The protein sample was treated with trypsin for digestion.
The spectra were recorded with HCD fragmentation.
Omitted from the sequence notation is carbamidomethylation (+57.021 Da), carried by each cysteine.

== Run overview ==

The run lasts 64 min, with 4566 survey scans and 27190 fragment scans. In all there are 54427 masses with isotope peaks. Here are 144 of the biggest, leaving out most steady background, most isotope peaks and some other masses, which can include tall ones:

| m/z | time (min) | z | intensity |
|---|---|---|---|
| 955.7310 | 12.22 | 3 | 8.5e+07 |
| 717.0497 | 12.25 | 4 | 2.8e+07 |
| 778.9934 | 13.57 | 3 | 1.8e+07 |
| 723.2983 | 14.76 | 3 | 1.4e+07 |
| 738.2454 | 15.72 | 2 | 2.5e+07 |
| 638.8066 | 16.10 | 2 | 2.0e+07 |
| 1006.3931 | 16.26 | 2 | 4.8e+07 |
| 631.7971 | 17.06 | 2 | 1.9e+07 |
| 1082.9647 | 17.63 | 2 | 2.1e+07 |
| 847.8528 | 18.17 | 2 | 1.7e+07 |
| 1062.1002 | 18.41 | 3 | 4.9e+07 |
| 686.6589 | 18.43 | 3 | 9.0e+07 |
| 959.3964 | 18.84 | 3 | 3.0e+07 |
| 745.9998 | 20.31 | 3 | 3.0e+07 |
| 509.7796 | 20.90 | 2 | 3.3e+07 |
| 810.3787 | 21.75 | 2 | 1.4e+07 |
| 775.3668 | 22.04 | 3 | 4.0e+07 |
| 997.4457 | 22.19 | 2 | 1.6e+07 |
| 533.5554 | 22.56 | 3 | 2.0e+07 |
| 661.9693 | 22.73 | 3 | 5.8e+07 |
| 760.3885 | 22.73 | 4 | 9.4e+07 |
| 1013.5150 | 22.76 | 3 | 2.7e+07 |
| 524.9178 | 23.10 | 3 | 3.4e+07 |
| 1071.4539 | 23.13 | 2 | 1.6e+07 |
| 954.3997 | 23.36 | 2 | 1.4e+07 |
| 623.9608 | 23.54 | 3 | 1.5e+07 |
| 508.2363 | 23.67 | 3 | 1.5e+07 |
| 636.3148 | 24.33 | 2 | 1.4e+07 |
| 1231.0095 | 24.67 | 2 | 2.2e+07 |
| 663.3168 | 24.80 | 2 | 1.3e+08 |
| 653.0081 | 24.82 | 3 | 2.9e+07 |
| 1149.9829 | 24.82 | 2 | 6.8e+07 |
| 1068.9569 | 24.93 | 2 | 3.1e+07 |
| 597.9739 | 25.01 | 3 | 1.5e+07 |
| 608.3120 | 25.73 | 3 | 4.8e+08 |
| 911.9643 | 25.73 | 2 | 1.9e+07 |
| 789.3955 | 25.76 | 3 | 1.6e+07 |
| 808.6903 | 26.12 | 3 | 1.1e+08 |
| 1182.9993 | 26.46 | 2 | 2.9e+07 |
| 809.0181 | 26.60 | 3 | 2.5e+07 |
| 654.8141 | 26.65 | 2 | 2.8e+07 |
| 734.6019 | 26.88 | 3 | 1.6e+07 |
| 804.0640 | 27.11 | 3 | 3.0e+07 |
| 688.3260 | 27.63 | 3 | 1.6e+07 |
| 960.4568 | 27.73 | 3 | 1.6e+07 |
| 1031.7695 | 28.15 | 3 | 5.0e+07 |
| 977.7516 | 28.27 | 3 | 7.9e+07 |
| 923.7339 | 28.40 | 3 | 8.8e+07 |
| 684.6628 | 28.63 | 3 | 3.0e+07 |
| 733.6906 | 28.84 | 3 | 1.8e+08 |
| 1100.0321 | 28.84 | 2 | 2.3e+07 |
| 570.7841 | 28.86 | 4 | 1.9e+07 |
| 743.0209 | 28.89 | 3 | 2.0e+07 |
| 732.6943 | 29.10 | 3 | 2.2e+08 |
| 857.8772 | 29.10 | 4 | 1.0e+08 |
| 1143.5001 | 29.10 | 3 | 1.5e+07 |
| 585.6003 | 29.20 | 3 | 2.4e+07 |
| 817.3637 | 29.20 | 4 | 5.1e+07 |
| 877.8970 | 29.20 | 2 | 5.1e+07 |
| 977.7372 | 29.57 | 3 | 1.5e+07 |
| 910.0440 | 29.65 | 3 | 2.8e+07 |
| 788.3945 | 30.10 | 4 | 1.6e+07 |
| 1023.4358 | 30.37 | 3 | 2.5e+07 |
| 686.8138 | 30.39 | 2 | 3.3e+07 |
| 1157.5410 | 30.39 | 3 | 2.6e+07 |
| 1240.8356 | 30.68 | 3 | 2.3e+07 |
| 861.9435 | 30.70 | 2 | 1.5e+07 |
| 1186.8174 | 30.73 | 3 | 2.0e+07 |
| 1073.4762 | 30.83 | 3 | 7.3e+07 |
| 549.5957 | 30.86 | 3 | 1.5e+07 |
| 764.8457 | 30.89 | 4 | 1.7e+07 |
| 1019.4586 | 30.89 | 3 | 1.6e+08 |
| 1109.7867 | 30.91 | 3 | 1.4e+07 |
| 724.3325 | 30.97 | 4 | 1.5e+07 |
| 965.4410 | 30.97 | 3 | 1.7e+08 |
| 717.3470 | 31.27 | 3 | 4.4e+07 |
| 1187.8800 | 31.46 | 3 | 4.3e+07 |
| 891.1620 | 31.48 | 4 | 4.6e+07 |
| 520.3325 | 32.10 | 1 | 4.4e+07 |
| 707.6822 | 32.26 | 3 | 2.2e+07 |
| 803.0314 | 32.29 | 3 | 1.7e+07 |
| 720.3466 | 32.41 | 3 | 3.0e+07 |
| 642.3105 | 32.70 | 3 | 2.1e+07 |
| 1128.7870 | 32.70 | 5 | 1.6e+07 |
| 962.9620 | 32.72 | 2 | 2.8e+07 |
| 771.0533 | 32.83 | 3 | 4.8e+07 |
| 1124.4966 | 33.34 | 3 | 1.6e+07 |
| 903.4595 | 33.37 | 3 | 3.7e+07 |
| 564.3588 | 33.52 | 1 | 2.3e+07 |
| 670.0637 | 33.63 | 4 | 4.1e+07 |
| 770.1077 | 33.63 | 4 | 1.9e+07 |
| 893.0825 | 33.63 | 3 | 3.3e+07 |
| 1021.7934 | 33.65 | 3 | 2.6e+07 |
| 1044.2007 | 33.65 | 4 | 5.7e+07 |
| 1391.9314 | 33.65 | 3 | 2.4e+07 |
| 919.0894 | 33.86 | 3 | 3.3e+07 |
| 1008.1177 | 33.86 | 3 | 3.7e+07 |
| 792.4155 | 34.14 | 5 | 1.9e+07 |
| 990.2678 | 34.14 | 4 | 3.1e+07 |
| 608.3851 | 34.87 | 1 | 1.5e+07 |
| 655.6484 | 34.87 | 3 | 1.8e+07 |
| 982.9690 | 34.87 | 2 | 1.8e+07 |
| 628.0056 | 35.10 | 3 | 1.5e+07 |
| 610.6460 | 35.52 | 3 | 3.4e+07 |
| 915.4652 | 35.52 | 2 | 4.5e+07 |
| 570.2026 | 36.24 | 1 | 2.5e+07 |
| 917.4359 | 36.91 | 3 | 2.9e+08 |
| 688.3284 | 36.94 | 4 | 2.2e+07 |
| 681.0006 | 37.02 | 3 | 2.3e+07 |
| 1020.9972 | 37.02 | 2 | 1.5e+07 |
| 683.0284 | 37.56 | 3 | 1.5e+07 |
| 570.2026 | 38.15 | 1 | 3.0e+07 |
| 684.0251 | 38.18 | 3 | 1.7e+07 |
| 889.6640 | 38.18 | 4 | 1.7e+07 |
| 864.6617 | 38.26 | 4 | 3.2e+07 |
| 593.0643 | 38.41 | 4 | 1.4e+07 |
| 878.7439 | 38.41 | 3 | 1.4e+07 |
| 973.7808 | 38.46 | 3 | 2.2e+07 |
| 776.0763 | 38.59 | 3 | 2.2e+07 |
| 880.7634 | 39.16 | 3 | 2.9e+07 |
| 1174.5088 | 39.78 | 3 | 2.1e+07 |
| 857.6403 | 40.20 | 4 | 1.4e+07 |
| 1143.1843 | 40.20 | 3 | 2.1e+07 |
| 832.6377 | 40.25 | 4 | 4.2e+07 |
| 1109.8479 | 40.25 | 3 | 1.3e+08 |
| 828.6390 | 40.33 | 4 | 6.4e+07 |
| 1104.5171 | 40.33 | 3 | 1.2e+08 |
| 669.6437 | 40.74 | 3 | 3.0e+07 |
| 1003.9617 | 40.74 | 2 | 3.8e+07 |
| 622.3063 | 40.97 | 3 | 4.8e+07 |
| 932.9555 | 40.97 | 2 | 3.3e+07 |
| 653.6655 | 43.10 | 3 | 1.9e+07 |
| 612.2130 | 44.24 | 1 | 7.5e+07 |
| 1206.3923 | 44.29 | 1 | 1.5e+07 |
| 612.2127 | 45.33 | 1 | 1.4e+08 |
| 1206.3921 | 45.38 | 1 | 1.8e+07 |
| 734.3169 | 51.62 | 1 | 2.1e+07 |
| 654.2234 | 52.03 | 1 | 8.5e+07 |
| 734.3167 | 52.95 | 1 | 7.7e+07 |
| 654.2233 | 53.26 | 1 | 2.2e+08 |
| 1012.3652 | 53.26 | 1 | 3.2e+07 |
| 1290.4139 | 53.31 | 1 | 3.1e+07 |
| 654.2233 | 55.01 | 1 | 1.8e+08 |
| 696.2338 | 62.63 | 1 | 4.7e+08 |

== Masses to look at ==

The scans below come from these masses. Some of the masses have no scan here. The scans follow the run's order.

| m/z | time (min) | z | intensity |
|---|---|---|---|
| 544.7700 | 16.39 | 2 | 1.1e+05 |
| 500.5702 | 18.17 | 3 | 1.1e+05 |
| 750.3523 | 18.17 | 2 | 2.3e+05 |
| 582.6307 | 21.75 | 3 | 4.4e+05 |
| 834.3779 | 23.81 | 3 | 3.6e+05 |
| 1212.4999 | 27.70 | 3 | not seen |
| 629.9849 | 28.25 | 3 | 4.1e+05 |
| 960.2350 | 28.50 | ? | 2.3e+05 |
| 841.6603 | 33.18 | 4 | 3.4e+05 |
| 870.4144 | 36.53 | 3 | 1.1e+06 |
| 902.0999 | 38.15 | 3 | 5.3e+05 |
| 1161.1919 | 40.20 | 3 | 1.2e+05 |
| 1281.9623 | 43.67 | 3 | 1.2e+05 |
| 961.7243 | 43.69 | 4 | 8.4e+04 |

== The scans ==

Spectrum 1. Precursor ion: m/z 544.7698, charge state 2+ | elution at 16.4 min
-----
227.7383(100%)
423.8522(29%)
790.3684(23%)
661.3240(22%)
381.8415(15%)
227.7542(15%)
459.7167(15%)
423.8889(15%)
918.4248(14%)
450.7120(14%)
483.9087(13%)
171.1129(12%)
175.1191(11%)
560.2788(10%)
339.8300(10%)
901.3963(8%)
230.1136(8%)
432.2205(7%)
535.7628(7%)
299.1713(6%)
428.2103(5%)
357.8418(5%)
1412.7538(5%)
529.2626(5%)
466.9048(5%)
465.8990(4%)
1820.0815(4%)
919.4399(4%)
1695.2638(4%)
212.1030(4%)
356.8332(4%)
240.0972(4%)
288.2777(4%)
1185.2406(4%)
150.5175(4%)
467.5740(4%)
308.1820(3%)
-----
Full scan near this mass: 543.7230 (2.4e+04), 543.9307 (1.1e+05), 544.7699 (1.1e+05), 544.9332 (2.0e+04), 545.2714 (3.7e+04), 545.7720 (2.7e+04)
Match: GLQETQQER [99%]
Annotated peaks:
171.11,b2
175.12,y1
299.17,b3
428.21,b4
432.22,y3
450.71,y7-H2O^2
459.72,y7^2
529.26,b5
535.76,prec-H2O^2
560.28,y4
661.32,y5
790.37,y6
901.40,y7-NH3
918.42,y7

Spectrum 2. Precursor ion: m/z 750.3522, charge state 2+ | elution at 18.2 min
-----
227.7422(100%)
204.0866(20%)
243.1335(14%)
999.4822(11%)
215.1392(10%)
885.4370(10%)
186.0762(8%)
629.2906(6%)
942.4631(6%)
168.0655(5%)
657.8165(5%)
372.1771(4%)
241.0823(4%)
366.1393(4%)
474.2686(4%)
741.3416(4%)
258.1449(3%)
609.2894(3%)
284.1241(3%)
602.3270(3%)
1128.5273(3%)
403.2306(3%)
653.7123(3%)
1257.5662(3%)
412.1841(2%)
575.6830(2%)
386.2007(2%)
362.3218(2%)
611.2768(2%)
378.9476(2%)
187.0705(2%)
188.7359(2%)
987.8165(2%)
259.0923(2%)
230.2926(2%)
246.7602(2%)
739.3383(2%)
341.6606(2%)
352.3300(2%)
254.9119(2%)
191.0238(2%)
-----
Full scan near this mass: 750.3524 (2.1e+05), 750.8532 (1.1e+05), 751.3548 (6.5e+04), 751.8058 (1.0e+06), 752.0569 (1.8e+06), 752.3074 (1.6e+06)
Match: LEEEGGPGEQAQQK [99%]
Annotated peaks:
215.14,a2
243.13,b2
258.14,y2-NH3
284.12,int PGE
372.18,b3
386.20,y3-NH3
403.23,y3
412.18,int PGEQ
474.27,y4
602.33,y5
611.28,int PGEQAQ
629.29,y12^2
741.34,prec-H2O^2
885.44,y8
942.46,y9
999.48,y10
1128.53,y11
1257.57,y12

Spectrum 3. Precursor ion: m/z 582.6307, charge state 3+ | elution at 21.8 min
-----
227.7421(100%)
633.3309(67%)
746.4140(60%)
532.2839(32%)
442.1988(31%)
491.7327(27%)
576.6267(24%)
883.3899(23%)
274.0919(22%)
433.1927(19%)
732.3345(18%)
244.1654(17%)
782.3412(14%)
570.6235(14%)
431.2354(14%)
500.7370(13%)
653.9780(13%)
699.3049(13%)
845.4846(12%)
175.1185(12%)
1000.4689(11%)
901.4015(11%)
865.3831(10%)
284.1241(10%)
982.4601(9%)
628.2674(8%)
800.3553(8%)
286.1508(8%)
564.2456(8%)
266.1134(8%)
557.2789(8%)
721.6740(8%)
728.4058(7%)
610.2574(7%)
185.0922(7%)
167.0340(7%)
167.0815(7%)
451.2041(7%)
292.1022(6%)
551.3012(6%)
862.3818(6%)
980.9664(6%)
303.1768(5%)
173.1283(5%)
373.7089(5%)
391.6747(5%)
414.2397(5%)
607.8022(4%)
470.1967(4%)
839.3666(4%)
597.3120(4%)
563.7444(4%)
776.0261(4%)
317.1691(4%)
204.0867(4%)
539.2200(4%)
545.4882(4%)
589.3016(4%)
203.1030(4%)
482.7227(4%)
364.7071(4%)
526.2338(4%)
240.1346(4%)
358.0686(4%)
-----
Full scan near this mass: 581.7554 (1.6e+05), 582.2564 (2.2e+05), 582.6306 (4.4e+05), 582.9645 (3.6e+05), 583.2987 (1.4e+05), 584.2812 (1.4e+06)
Match: SASHSSAATTVLTTQQR [99%]
Annotated peaks:
175.12,y1
185.09,int TT-H2O
203.10,int TT
286.15,y2-NH3
303.18,y2
317.17,y5^2
364.71,y6-H2O^2
373.71,y6^2
391.67,b9-H2O^2
414.24,y7-H2O^2
431.24,y3
442.20,b10-H2O^2
451.20,b10^2
470.20,b5
491.73,b11-H2O^2
500.74,b11^2
532.28,y4
539.22,b6-H2O
551.30,y10-NH3^2
557.28,b12^2
576.63,prec-H2O^3
607.80,b13^2
610.26,b7-H2O
628.27,b7
633.33,y5
699.30,b8
728.41,y6-H2O
746.41,y6
782.34,b9-H2O
800.36,b9
845.48,y7
883.39,b10-H2O
901.40,b10
982.46,b11-H2O
1000.47,b11

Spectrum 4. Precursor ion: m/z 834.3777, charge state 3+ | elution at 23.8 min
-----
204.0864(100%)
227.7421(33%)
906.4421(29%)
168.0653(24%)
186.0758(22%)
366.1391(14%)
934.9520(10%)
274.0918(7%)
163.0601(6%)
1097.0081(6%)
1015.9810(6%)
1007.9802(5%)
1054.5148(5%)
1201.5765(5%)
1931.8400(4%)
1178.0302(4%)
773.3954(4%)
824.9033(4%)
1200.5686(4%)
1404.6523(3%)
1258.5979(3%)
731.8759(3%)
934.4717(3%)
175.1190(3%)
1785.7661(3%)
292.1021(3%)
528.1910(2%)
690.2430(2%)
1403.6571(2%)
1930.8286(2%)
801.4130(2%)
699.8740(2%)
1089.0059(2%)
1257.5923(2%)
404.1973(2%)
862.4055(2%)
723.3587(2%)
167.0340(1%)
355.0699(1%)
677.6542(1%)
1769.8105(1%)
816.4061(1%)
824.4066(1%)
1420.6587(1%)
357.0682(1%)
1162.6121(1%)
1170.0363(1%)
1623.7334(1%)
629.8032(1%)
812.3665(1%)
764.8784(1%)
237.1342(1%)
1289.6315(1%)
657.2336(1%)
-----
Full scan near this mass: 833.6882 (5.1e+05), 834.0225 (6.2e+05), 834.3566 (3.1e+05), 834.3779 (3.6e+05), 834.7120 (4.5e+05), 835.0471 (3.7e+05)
Match: unknown

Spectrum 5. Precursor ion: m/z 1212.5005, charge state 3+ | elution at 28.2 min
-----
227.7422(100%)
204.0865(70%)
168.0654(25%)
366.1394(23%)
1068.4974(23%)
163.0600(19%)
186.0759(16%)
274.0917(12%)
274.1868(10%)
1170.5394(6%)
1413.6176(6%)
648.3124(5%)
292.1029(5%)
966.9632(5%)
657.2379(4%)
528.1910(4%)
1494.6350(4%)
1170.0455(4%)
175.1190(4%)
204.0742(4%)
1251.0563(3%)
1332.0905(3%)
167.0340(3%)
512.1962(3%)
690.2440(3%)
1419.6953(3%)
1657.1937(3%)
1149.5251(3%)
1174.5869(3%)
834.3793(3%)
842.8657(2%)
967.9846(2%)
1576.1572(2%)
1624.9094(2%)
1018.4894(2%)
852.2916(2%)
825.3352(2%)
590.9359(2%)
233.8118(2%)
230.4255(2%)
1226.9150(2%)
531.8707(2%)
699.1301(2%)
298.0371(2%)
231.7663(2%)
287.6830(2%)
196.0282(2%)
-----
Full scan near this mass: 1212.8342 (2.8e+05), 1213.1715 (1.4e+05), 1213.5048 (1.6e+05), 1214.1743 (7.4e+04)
Match: SPQSNGTSGVEQICVDVR, glycosylated (about 1703 Da of glycan, composition uncertain) [90%]
Annotated peaks:
168.07,HexNAc-2H2O oxonium
175.12,y1
186.08,HexNAc-H2O oxonium
204.09,HexNAc oxonium
274.19,y2
366.14,HexHexNAc oxonium
528.19,Hex2HexNAc oxonium
648.31,y5
834.38,Y3^3
966.96,Y0^2
1018.49,y8
1068.50,Y1^2
1170.05,Y2^2
1170.54,Y2^2 iso1
1174.59,y10
1251.06,Y3^2
1332.09,Y4^2
1419.70,y13

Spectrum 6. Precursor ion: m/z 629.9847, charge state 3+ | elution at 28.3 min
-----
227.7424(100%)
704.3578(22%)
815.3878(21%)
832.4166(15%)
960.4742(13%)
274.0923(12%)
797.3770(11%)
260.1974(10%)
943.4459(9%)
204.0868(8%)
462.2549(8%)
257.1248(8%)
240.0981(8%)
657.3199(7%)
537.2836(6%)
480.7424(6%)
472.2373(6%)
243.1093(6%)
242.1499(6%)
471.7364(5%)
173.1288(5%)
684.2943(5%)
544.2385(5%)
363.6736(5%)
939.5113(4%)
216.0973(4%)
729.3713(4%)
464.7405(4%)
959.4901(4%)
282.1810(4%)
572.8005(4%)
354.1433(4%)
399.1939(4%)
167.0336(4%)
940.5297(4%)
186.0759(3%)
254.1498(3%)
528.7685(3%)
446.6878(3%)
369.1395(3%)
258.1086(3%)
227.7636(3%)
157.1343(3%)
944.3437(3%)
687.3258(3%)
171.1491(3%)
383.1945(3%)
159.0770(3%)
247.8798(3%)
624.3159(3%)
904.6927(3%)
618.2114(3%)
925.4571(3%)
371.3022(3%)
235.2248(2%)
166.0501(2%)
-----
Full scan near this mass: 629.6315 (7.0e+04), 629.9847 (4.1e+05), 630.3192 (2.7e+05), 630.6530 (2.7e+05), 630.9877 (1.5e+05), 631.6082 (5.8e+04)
Match: ASQQELSALQQNQSDLK [99%]
Annotated peaks:
159.08,b2
260.20,y2
462.25,y4
471.74,y8-H2O^2
472.24,y8-H2O^2 iso1
480.74,y8^2
528.77,y9-NH3^2
537.28,y9^2
544.24,b5
572.80,y10^2
624.32,prec-NH3^3
657.32,b6
687.33,y6-NH3
704.36,y6
797.38,b8-H2O
815.39,b8
832.42,y7
943.45,y8-NH3
960.47,y8

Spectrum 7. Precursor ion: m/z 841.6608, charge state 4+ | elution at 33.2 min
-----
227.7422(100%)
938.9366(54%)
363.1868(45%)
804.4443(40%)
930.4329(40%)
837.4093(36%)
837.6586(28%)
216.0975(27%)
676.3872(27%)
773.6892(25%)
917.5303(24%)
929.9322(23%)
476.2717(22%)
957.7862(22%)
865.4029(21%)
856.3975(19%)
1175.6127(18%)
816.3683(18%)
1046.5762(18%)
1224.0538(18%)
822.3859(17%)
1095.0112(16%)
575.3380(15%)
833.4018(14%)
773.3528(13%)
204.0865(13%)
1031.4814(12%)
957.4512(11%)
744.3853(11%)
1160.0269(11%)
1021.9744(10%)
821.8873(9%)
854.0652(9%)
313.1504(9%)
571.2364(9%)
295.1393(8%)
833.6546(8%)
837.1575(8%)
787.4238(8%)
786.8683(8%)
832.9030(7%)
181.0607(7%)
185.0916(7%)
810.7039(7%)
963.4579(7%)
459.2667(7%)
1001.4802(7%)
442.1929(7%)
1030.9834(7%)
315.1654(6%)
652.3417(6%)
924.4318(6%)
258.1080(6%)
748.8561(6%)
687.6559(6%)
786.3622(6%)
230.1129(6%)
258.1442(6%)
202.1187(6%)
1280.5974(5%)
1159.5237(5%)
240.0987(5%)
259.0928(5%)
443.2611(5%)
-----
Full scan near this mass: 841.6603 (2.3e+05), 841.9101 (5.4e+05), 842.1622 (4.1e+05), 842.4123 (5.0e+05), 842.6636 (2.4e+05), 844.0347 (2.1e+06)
Match: SQVEQLNHQNHQQASFPSQEELQTVISEK [99%]
Annotated peaks:
185.09,int PS
202.12,int QT-CO
216.10,b2
230.11,int QT
240.10,int EQ-H2O
258.11,int EQ
258.14,y2-H2O
259.09,int EE
295.14,int PSQ-H2O
313.15,int PSQ
315.17,b3
363.19,y3
442.19,int PSQE
459.27,y8^2
476.27,y4
571.24,int PSQEE
575.34,y5
652.34,y11^2
676.39,y6
687.66,b18^3
744.39,y13^2
773.35,b20^3
773.69,b20^3 iso1
786.36,b13^2
786.87,b13^2 iso1
787.42,y7-NH3
804.44,y7
816.37,b21^3
821.89,b14^2
822.39,b14^2 iso1
837.16,prec-H2O^4
837.41,prec-NH3^4
837.66,prec-NH3^4 iso1
854.07,b22^3
856.40,b15-H2O^2
865.40,b15^2
917.53,y8
929.93,b16-H2O^2
930.43,b24^3
938.94,b16^2
963.46,b25^3
1021.97,b18-H2O^2
1030.98,b18^2
1031.48,b18^2 iso1
1046.58,y9
1095.01,b19^2
1159.52,b20^2
1160.03,b20^2 iso1
1175.61,y10
1224.05,b21^2
1280.60,b22^2

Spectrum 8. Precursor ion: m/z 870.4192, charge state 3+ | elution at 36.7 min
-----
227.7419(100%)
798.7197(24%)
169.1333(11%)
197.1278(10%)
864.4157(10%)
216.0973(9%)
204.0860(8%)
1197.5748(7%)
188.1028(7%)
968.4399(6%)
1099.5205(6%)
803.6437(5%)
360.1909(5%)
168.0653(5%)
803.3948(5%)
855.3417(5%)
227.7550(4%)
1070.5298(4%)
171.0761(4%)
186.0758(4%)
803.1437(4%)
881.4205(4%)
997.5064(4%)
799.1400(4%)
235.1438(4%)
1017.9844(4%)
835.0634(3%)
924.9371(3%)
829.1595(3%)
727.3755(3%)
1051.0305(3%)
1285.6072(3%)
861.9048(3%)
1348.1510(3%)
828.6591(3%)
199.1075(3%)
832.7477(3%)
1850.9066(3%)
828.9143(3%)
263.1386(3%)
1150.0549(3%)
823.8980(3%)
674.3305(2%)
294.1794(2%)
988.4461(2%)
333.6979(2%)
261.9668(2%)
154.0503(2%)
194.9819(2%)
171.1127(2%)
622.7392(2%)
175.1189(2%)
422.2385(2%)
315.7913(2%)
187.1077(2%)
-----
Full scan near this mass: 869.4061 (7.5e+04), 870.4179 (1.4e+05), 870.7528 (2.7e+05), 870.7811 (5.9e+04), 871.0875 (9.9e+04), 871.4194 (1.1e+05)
Match: NTPVYVSSPTWENHNGVFSAAGFK [90%]
Annotated peaks:
188.10,a2
216.10,b2
294.18,y2
360.19,int PVY
422.24,y4
727.38,y7
798.72,y22^3
864.42,prec-H2O^3
881.42,y16^2
924.94,y17^2
997.51,y10
1017.98,y19^2
1099.52,y20^2
1197.57,y22^2

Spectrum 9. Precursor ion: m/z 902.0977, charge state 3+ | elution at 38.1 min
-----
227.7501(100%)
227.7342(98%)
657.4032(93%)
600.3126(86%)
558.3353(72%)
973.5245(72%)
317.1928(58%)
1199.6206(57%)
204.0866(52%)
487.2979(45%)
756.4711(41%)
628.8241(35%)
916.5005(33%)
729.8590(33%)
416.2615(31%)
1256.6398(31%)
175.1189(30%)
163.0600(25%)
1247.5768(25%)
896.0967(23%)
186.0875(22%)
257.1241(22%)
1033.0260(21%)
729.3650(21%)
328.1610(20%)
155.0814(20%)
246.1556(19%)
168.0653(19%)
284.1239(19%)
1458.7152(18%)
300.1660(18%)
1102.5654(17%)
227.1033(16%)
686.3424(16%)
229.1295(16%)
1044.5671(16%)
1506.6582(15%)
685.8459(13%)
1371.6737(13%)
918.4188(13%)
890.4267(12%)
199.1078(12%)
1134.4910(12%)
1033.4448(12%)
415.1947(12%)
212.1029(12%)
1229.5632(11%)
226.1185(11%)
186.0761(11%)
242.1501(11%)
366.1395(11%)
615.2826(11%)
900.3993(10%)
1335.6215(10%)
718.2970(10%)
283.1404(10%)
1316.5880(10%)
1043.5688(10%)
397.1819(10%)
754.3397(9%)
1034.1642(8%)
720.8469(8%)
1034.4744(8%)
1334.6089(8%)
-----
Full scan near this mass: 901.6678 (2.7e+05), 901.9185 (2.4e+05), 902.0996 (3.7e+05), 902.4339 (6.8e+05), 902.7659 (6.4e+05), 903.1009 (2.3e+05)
Match: GAGAASSTDSLDTLSNGPEGCVVAAVAAR [99%]
Annotated peaks:
155.08,int GP
175.12,y1
186.09,b3
199.11,int PE-CO
227.10,int PE
229.13,y2-NH3
242.15,int VAA
246.16,y2
257.12,b4
284.12,int GPE
300.17,y3-NH3
317.19,y3
328.16,b5
397.18,b6-H2O
415.19,b6
416.26,y4
487.30,y5
558.34,y6
600.31,y12^2
628.82,y13^2
657.40,y7
685.85,y14^2
686.34,y14^2 iso1
718.30,b9
720.85,y15-NH3^2
729.37,y15^2
756.47,y8
890.43,a11
896.10,prec-H2O^3
900.40,b11-H2O
916.50,y9
918.42,b11
973.52,y10
1033.44,b12
1102.57,y11
1134.49,b13
1199.62,y12
1229.56,b14-H2O
1247.58,b14
1256.64,y13
1316.59,b15-H2O
1334.61,b15
1335.62,b15 iso1

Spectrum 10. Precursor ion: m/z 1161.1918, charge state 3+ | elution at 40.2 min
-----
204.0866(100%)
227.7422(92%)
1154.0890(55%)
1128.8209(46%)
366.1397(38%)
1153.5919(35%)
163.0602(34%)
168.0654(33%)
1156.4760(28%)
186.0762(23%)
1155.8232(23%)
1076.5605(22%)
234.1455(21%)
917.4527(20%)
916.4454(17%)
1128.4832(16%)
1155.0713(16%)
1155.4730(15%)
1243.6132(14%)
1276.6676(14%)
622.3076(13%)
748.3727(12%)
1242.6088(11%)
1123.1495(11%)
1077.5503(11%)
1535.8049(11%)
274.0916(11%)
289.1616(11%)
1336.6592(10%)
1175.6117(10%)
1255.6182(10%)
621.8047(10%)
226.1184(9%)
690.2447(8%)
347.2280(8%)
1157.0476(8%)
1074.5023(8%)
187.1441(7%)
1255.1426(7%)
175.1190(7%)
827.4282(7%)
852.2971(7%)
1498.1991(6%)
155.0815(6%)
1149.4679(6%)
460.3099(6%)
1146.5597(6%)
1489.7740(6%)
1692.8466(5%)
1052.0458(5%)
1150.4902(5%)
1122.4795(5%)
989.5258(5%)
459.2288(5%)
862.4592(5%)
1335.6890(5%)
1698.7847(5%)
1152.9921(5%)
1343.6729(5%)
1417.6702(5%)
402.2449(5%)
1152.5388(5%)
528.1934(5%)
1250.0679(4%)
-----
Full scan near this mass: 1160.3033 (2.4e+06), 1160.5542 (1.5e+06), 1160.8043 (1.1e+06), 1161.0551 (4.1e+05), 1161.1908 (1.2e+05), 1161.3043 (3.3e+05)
Match: TLENGVN(+1378.48)VTVSQINTMLGGR [90%]
Annotated peaks:
168.07,HexNAc-2H2O oxonium
175.12,y1
186.08,HexNAc-H2O oxonium
187.14,a2
204.09,HexNAc oxonium
289.16,y3
366.14,HexHexNAc oxonium
402.24,y4
528.19,Hex2HexNAc oxonium
748.37,y7
827.43,b8
989.53,y9
1052.05,Y0^2
1076.56,y10
1153.59,Y1^2
1154.09,Y1^2 iso1
1175.61,y11
1242.61,b12
1243.61,b12 iso1
1255.14,Y2^2
1276.67,y12
1489.77,y14
1498.20,Y5^2

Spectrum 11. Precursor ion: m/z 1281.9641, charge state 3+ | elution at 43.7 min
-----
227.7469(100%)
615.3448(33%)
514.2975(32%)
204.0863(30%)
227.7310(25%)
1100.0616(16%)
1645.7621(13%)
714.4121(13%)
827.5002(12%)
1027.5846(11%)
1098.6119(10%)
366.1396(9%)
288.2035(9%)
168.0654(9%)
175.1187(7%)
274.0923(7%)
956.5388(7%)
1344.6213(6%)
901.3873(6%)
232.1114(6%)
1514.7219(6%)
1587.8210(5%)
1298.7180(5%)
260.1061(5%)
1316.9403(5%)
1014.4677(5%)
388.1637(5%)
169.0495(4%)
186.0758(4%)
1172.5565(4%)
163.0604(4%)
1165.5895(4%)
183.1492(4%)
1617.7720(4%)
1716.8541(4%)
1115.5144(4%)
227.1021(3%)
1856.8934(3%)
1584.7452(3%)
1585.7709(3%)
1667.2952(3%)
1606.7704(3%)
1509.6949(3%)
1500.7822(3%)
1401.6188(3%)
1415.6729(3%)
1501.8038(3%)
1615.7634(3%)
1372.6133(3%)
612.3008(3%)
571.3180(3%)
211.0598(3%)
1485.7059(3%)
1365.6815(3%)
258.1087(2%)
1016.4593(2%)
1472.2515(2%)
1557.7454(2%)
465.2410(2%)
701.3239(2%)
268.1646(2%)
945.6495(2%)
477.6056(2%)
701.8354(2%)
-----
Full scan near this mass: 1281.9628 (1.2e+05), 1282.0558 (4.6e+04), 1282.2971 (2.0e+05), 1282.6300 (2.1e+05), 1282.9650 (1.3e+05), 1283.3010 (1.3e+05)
Match: CVQAQEGQLTTQGLMPLGSQESSDSLAAEIVTPEIR [99%]
Annotated peaks:
175.12,y1
227.10,int PE
232.11,a2
258.11,int QE
260.11,b2
268.16,int PLG
288.20,y2
388.16,b3
514.30,y4
612.30,int PLGSQE
615.34,y5
714.41,y6
827.50,y7
901.39,b8
956.54,y8
1014.47,b9
1027.58,y9
1098.61,y10
1100.06,y21^2
1115.51,b10
1165.59,y22^2
1298.72,y12
1344.62,b12
1472.25,y28^2
1500.78,y14
1514.72,b14
1587.82,y15
1617.77,a15
1645.76,b15
1716.85,y16

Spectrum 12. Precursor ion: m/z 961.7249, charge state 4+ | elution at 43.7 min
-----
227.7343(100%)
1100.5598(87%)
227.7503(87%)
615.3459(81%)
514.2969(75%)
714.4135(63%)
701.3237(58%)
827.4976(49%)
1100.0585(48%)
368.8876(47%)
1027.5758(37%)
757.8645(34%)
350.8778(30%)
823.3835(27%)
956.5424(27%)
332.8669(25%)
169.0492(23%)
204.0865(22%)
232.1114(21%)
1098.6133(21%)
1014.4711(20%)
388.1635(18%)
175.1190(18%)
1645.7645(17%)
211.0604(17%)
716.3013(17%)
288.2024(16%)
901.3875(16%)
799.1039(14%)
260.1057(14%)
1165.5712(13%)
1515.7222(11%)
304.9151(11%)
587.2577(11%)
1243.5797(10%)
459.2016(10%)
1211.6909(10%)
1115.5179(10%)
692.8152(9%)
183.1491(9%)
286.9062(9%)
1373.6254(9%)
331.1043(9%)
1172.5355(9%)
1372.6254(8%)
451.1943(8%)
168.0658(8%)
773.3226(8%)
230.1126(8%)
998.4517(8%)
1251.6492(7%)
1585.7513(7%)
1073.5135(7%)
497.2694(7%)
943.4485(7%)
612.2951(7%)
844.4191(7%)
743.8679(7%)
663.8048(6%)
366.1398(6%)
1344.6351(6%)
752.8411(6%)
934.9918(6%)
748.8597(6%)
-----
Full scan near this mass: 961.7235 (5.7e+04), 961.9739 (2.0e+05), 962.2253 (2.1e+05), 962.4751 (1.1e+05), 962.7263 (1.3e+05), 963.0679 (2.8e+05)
Same neutral mass as scan 11, at another charge and at about the same time. Shared peaks include that scan's y5, y6, y7, y8, y9, y10, y21^2 and y22^2.
Match: CVQAQEGQLTTQGLMPLGSQESSDSLAAEIVTPEIR [99%]
Annotated peaks:
175.12,y1
230.11,int TQ
232.11,a2
260.11,b2
288.20,y2
388.16,b3
459.20,b4
497.27,y4-NH3
514.30,y4
587.26,b5
612.30,int PLGSQE
615.35,y5
714.41,y6
716.30,b6
773.32,b7
827.50,y7
901.39,b8
956.54,y8
1014.47,b9
1027.58,y9
1098.61,y10
1100.06,y21^2
1100.56,y21^2 iso1
1115.52,b10
1165.57,y22^2
1211.69,y11
1645.76,b15

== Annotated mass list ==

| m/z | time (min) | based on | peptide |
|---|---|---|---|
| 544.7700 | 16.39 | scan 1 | GLQETQQER |
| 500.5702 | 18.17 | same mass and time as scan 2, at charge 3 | LEEEGGPGEQAQQK |
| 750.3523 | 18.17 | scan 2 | LEEEGGPGEQAQQK |
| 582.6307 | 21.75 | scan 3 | SASHSSAATTVLTTQQR |
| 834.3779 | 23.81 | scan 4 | unknown |
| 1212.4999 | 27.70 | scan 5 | SPQSNGTSGVEQICVDVR carrying about 1703 Da of N-glycan of unsettled composition |
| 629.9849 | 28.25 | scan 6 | ASQQELSALQQNQSDLK |
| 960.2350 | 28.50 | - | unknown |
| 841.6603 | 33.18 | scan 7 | SQVEQLNHQNHQQASFPSQEELQTVISEK |
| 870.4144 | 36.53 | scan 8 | NTPVYVSSPTWENHNGVFSAAGFK |
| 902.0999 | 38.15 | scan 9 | GAGAASSTDSLDTLSNGPEGCVVAAVAAR |
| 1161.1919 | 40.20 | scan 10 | TLENGVN(+1378.48)VTVSQINTMLGGR |
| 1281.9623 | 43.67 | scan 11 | CVQAQEGQLTTQGLMPLGSQESSDSLAAEIVTPEIR |
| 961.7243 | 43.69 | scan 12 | CVQAQEGQLTTQGLMPLGSQESSDSLAAEIVTPEIR |